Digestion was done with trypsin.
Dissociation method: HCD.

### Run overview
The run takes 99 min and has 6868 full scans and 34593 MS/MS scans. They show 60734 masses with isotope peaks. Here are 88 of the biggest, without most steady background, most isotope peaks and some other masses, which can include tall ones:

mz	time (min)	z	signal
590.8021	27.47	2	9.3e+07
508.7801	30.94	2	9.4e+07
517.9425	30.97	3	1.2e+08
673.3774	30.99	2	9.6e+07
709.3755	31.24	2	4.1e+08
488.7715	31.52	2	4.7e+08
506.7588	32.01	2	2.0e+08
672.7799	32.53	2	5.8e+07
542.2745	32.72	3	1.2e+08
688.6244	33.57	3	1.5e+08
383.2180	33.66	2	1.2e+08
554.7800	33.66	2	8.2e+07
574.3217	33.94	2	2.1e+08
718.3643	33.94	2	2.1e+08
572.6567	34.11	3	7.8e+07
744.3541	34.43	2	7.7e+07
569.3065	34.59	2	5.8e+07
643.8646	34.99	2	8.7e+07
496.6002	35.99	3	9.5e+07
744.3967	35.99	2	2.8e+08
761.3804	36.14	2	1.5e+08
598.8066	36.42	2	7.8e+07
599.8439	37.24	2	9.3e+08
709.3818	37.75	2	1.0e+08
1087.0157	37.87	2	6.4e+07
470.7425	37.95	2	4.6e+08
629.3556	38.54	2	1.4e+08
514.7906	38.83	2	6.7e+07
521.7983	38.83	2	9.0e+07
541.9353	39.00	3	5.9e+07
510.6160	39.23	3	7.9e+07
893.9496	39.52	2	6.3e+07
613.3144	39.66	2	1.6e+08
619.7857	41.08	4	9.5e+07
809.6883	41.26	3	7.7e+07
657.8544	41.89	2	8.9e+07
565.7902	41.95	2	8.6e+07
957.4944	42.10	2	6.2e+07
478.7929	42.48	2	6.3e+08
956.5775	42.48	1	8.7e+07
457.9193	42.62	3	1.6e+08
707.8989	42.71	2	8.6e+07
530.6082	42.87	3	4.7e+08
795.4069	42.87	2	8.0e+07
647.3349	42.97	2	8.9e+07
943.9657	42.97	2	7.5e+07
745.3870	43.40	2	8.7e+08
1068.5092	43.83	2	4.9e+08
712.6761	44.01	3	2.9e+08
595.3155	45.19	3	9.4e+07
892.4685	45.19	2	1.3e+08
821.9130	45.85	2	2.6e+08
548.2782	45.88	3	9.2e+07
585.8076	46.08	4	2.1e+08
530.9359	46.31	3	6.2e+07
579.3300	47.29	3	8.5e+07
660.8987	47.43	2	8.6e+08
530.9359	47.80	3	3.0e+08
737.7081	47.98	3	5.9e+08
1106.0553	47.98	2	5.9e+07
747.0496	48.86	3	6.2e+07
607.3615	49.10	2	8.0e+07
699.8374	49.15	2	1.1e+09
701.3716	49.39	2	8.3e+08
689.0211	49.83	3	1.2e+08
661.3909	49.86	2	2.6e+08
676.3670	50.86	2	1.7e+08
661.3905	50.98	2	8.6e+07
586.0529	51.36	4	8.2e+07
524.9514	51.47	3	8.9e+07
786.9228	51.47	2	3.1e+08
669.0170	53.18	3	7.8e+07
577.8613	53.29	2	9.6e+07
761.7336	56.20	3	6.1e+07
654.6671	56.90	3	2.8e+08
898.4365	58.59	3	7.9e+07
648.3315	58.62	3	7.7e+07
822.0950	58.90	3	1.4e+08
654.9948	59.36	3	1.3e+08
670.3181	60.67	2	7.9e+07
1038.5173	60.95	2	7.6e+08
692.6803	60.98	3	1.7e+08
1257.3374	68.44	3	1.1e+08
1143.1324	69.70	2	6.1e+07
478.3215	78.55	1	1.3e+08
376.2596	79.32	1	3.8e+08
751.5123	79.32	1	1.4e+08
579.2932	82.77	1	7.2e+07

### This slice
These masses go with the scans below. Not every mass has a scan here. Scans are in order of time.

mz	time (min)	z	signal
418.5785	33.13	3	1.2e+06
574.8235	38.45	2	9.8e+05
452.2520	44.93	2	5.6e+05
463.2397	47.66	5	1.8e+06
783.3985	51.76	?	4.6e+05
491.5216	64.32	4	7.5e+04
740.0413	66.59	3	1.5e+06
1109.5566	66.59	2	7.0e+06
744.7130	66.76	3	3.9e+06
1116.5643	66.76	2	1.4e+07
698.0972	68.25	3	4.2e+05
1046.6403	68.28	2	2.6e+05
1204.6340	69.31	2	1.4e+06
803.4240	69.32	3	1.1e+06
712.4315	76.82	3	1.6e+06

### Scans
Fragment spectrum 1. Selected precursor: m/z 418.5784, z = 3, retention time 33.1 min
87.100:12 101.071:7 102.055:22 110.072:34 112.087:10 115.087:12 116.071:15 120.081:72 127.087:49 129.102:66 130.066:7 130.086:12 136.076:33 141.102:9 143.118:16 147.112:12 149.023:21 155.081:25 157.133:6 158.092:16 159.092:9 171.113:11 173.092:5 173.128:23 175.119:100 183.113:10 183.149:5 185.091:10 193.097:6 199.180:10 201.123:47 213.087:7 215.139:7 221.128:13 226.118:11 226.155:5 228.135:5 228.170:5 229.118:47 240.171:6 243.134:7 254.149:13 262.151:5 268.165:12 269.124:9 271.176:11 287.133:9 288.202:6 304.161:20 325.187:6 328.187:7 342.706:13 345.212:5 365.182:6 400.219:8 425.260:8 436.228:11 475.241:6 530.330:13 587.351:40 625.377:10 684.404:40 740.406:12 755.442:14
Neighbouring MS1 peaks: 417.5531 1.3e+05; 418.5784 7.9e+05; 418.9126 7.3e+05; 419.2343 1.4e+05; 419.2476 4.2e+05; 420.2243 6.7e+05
Putative peptide: VEVK[Carbamyl]APGIIER
Est. probability: 80%
Next best: VEVK[Carbamyl]APGILER (10%)
I/L variants: identical fragment masses.
Fragment ions (first sequence):
  175.12 y1
  229.12 b2
  201.12 a2
  587.35 y5
  684.40 y6
  102.06 imm E
  304.16 y2
  158.09 y1-17
  755.44 y7
  530.33 y4
  342.71 y6^2
  268.17 internal-PGI
  226.12 internal-APG
  112.09 imm R-17
  287.13 y2-17
  400.22 y3-17
  328.19 b3
  325.19 b6-18^2

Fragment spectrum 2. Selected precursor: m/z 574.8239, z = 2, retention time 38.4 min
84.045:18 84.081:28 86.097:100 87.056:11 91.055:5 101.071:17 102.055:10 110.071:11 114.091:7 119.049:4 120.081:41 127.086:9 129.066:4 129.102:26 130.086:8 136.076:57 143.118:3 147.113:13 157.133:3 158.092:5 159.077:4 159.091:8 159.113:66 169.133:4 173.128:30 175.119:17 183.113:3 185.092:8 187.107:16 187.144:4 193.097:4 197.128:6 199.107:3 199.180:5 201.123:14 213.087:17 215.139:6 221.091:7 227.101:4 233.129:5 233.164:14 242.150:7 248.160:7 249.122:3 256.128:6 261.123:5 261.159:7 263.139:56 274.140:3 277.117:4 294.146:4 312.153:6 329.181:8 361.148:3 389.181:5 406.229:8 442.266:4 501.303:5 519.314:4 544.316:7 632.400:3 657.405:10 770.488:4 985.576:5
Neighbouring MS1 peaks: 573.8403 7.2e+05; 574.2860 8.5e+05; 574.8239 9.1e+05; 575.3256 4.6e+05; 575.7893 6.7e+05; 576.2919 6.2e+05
Putative peptide: YGGTILQQLR
Est. probability: 99%
Fragment ions:
  86.10 imm L/I
  136.08 imm Y
  84.05 imm Q-17
  101.07 imm Q
  175.12 y1
  657.41 y5
  329.18 internal-GGTI
  221.09 b2
  544.32 y4
  985.58 y9
  158.09 y1-17
  193.10 a2
  770.49 y6
  361.15 b4-18
Further peaks fit a co-eluting peptide: SVSLQLISATK (2+, m/z 573.84): y1 147.11, b2 187.11, y2 248.16, b3 274.14, y4 406.23, y5 519.31, y6 632.40

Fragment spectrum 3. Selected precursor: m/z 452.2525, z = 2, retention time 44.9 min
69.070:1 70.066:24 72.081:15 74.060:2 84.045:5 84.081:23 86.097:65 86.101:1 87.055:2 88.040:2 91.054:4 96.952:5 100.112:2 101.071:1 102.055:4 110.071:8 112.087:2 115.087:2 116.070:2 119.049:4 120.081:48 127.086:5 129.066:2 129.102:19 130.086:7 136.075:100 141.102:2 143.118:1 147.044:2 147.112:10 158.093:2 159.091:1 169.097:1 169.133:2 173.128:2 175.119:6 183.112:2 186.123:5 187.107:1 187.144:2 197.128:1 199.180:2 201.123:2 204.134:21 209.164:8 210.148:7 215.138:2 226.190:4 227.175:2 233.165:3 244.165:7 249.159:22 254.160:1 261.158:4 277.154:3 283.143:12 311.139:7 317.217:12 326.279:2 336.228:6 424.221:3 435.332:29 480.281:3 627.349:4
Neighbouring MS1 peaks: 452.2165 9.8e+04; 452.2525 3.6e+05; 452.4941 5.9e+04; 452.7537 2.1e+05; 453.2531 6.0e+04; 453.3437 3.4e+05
Putative peptide: YLFYLGK
Est. probability: 98%
Fragment ions:
  136.08 imm Y
  86.10 imm L/I
  120.08 imm F
  84.08 imm K-17
  249.16 a2
  204.13 y2
  129.10 y1-18
  283.14 internal-FY-28
  317.22 y3
  147.11 y1
  130.09 y1-17
  311.14 internal-FY
  186.12 y2-18
  261.16 internal-LF
  627.35 y5
  480.28 y4
  233.17 internal-LF-28
  277.15 b2
  424.22 b3
  187.11 y2-17

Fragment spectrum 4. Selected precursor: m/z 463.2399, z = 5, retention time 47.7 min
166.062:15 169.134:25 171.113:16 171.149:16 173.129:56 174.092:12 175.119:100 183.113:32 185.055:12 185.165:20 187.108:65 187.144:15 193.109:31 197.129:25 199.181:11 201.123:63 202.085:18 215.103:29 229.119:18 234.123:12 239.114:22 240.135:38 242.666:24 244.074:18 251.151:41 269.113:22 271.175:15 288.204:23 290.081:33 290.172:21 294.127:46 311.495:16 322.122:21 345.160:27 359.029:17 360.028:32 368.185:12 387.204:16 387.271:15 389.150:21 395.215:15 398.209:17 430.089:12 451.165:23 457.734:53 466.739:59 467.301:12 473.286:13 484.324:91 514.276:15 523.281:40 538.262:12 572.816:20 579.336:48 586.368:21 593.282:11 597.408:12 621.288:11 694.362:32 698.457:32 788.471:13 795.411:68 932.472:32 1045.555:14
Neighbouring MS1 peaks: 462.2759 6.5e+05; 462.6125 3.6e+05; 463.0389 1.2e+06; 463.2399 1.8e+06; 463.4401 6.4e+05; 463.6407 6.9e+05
Putative peptide: unassigned

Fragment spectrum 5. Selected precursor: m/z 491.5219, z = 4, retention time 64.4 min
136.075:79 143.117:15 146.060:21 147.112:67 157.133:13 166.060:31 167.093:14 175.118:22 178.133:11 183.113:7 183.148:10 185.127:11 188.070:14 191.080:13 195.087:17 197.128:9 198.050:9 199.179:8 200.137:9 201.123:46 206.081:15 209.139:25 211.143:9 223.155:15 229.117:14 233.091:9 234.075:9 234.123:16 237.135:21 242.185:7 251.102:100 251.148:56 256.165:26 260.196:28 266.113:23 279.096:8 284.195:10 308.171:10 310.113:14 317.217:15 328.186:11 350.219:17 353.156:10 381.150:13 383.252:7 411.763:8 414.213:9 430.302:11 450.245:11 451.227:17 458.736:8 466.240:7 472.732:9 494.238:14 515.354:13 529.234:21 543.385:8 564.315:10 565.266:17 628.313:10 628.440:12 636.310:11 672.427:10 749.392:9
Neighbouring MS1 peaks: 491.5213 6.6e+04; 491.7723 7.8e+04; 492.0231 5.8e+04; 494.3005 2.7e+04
Putative peptide: DYIHVVDLADGHIAALLK
Est. probability: 99%
Fragment ions:
  251.10 a2
  136.08 imm Y
  147.11 y1
  260.20 y2
  256.17 internal-IAA
  529.23 b4
  451.23 internal-HVVD
  350.22 internal-IHV
  310.11 internal-DGH
  381.15 internal-ADGH
  515.35 y5
  628.44 y6
  328.19 internal-VDL
  628.31 b5
  308.17 internal-GHI
  414.21 internal-YIH
  411.76 y8^2
  279.10 b2
  383.25 y7^2
  242.19 y2-18

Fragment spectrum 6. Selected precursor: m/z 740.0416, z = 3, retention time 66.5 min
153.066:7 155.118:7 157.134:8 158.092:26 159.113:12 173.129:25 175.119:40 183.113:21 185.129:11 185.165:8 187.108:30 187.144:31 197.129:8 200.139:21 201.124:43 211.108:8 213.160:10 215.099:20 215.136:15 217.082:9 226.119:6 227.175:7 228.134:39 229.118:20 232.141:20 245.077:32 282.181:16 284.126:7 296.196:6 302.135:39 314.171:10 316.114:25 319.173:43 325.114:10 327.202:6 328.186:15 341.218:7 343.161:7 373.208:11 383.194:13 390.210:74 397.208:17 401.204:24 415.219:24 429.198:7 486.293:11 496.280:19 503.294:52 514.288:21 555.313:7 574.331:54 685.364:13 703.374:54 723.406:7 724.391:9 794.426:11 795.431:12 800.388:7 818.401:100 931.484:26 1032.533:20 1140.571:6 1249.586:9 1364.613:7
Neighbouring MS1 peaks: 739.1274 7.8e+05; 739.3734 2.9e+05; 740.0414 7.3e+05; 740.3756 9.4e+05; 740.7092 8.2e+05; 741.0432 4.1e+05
Putative peptide: ISVDVLNLDGC[Carbamidomethyl]TIDEALASGR
Est. probability: 99%
Fragment ions:
  818.40 y8
  390.21 y4
  574.33 y6
  703.37 y7
  503.29 y5
  201.12 b2
  319.17 y3
  175.12 y1
  302.14 internal-SVD
  228.13 internal-LN
  245.08 internal-DE
  187.11 internal-SV
  931.48 y9
  158.09 y1-17
  316.11 internal-DEA
  173.13 a2
  401.20 internal-SVDV
  415.22 b4
  200.14 internal-LN-28
  183.11 b2-18
  514.29 b5
  229.12 internal-LD
  232.14 y2
  1032.53 y10
  496.28 b5-18
  397.21 b4-18
  282.18 b3-18
  328.19 internal-DVL
  685.36 y7-18
  159.11 internal-SV-28
  185.13 internal-AL
  486.29 a5
  314.17 internal-VDV
  213.16 internal-VL
  1249.59 y12
  724.39 b7-17
  217.08 internal-DE-28
  185.17 internal-VL-28
  157.13 internal-AL-28
  429.20 internal-IDEA
  343.16 internal-NLD
  284.13 internal-SVD-18
  800.39 y8-18
  1364.61 y13
  723.41 b7-18
  341.22 internal-LNL
  327.20 internal-VLN

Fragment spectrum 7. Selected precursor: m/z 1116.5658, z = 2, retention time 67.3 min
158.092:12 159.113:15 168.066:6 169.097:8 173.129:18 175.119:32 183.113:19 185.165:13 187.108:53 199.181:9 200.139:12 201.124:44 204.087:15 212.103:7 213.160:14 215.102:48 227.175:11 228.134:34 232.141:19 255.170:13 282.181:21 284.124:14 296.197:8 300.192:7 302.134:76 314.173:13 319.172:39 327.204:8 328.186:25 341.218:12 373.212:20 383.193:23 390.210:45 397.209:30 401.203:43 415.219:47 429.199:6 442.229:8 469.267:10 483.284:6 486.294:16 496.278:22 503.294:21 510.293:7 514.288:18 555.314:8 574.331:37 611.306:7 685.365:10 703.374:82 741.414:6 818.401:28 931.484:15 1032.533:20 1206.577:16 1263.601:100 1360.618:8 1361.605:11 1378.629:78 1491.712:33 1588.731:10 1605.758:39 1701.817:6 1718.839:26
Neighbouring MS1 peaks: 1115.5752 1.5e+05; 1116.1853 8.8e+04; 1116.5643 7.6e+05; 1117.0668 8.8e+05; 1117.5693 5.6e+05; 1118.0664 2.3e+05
Relative to scan 6, the neutral mass is about 14.01 Da heavier. The peaks in common include scan 6's y3, y4, y5, y6, y7, y8, y9 and y10. Moved by the same mass: that scan's y12 to 1263.60, y13 to 1378.63.
Putative peptide: ISVDVLNLDGC[Propionamide]TIDEALASGR
Est. probability: 90%
Fragment ions:
  1263.60 y12
  703.37 y7
  1378.63 y13
  302.13 internal-SVD
  187.11 internal-SV
  215.10 internal-VD
  415.22 b4
  390.21 y4
  201.12 b2
  401.20 internal-SVDV
  1605.76 y15
  319.17 y3
  574.33 y6
  228.13 internal-LN
  1491.71 y14
  175.12 y1
  397.21 b4-18
  818.40 y8
  1718.84 y16
  328.19 internal-DVL
  496.28 b5-18
  282.18 b3-18
  503.29 y5
  1032.53 y10
  183.11 b2-18
  232.14 y2
  514.29 b5
  173.13 a2
  486.29 a5
  1206.58 y11
  159.11 internal-SV-28
  931.48 y9
  284.12 internal-SVD-18
  213.16 internal-VL
  314.17 internal-VDV
  185.17 internal-VL-28
  200.14 internal-LN-28
  158.09 y1-17
  341.22 internal-LNL
  1361.61 y13-17
  685.37 y7-18
  1588.73 y15-17
  1360.62 y13-18
  169.10 internal-SV-18
  442.23 internal-DVLN
  327.20 internal-VLN
  300.19 b3
  1701.82 y16-17
  741.41 b7
  429.20 internal-IDEA

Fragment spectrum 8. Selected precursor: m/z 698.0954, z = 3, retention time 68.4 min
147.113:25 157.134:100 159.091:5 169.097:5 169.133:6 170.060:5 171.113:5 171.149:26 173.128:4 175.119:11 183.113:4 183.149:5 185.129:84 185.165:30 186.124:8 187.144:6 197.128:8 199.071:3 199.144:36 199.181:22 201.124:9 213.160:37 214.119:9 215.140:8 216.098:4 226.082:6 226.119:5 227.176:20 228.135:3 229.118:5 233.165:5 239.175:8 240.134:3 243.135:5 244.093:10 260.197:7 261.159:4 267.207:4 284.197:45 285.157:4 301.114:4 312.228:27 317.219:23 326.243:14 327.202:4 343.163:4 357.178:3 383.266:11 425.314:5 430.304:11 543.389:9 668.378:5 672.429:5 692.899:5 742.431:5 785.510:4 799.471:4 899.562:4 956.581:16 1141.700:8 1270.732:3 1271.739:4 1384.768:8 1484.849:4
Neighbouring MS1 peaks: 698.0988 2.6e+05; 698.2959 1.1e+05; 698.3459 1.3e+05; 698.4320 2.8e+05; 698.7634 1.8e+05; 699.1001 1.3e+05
Putative peptide: AIVVLLVNEGKGNLELLGLK
Est. probability: 99%
Fragment ions:
  157.13 a2
  185.13 b2
  284.20 b3
  213.16 internal-IV
  199.14 internal-VV
  185.17 internal-IV-28
  312.23 internal-IVV
  171.15 internal-VV-28
  147.11 y1
  317.22 y3
  199.18 internal-LL-28
  227.18 internal-LL
  956.58 y9
  326.24 internal-VLL
  383.27 b4
  430.30 y4
  244.09 internal-NE
  543.39 y5
  214.12 internal-VN
  215.14 internal-LE-28
  1141.70 y11
  1384.77 y13
  186.12 internal-GK
  260.20 y2
  226.08 internal-NE-18
  243.14 internal-LE
  742.43 y14^2
  171.11 internal-LG
  425.31 internal-IVVL
  692.90 y13^2
  672.43 y6
  216.10 internal-NE-28
  343.16 internal-VNE
  285.16 internal-GNL
  785.51 y7
  327.20 internal-LVN
  301.11 internal-NEG
  1271.74 y12 isotope
  899.56 y8
  1270.73 y12
  357.18 internal-NLE
  228.14 internal-NL

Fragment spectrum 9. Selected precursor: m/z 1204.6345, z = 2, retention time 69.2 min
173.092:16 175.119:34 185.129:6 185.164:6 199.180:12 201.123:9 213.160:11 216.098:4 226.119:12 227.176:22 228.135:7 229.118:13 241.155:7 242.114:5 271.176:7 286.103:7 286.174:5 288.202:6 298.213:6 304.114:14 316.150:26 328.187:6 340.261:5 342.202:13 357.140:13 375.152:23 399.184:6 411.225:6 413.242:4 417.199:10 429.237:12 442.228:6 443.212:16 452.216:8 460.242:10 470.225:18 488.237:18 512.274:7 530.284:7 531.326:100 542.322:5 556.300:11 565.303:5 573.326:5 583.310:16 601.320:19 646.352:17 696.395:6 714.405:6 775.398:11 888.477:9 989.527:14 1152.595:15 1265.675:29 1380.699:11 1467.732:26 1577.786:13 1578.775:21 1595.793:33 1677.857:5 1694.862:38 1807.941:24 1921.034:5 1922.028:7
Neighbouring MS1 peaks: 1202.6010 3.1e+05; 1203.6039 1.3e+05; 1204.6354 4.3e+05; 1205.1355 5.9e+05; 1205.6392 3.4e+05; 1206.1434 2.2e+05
Putative peptide: ATSDLLLVQSDLYTLEDGSVIR
Est. probability: 99%
Fragment ions:
  531.33 y5
  1694.86 y15
  175.12 y1
  1595.79 y14
  1265.68 y11
  1467.73 y13
  316.15 internal-SDL
  1807.94 y16
  375.15 b4
  227.18 internal-LL
  1578.78 y14-17
  601.32 b6
  488.24 b5
  470.23 b5-18
  646.35 y6
  583.31 b6-18
  173.09 b2
  1152.60 y10
  304.11 internal-TSD
  989.53 y9
  342.20 internal-DLL
  357.14 b4-18
  229.12 internal-DL
  1577.79 y14-18
  429.24 internal-SDLL
  199.18 internal-LL-28
  1380.70 y12
  775.40 y7
  213.16 internal-LV
  417.20 internal-TSDL
  460.24 a5
  888.48 y8
  201.12 internal-DL-28
  286.10 internal-TSD-18
  1922.03 y17 isotope
  271.18 y2-17
  228.14 internal-VQ
  288.20 y2
  714.41 b7
  696.40 b7-18
  185.16 internal-LV-28
  1921.03 y17
  340.26 internal-LLL
  573.33 a6
  242.11 b3-18
  216.10 internal-QS

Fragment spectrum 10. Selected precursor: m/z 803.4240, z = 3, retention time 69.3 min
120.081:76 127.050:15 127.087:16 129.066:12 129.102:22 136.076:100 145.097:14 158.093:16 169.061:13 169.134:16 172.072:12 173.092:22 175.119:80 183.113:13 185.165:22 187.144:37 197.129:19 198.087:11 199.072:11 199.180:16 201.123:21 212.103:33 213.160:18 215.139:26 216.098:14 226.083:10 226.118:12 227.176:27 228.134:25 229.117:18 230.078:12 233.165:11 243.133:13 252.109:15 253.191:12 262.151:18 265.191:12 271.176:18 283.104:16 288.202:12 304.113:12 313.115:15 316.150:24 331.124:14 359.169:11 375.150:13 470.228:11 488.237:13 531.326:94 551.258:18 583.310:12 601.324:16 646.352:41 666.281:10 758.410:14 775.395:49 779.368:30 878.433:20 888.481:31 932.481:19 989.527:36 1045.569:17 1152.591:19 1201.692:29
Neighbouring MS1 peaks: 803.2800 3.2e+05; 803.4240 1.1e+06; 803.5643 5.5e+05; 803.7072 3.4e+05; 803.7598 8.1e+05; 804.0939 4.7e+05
Same neutral mass as scan 9, at another charge and at about the same time. Recurring here: that scan's y1, y2, y5, y6, y7, y8, y9 and y10.
Putative peptide: ATSDLLLVQSDLYTLEDGSVIR
Est. probability: 99%
Fragment ions:
  136.08 imm Y
  531.33 y5
  175.12 y1
  775.40 y7
  646.35 y6
  187.14 internal-TL-28
  989.53 y9
  888.48 y8
  227.18 internal-LL
  215.14 internal-TL
  228.13 internal-VQ
  316.15 internal-SDL
  173.09 b2
  185.17 internal-LV-28
  201.12 internal-DL-28
  1152.59 y10
  197.13 internal-TL-18
  229.12 internal-DL
  213.16 internal-LV
  271.18 y2-17
  199.18 internal-LL-28
  158.09 y1-17
  601.32 b6
  313.12 internal-QSD-18
  331.12 internal-QSD
  216.10 internal-QS
  145.10 a2
  488.24 b5
  375.15 b4
  243.13 internal-LE
  583.31 b6-18
  304.11 internal-TSD
  288.20 y2
  470.23 b5-18
  198.09 internal-QS-18

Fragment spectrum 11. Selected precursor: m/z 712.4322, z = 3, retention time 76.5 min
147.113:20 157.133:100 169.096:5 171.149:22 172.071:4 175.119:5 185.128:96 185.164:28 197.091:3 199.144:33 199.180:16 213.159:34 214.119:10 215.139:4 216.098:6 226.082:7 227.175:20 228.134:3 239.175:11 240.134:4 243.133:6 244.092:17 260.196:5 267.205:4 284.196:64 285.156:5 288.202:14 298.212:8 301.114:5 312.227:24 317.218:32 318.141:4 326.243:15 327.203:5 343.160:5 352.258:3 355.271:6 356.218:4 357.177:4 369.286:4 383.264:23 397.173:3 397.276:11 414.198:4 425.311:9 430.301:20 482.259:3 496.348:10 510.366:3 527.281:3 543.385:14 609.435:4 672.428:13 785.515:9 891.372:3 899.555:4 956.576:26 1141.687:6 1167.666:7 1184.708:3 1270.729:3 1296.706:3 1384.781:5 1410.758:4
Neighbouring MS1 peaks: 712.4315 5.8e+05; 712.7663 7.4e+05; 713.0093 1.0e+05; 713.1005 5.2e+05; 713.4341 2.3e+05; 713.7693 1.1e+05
Putative peptide: no confident match

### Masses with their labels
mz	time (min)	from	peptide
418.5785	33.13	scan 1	VEVK[Carbamyl]APGIIER (I or L uncertain)
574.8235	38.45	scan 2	YGGTILQQLR
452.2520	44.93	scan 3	YLFYLGK
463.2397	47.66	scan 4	unassigned
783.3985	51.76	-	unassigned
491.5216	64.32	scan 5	DYIHVVDLADGHIAALLK
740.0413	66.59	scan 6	ISVDVLNLDGC[Carbamidomethyl]TIDEALASGR
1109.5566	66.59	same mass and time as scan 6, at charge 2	ISVDVLNLDGC[Carbamidomethyl]TIDEALASGR
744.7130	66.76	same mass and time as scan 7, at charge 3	ISVDVLNLDGC[Propionamide]TIDEALASGR
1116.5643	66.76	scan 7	ISVDVLNLDGC[Propionamide]TIDEALASGR
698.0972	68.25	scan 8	AIVVLLVNEGKGNLELLGLK
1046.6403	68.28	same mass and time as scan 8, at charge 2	AIVVLLVNEGKGNLELLGLK
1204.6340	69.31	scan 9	ATSDLLLVQSDLYTLEDGSVIR
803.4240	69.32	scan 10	ATSDLLLVQSDLYTLEDGSVIR
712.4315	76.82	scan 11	unassigned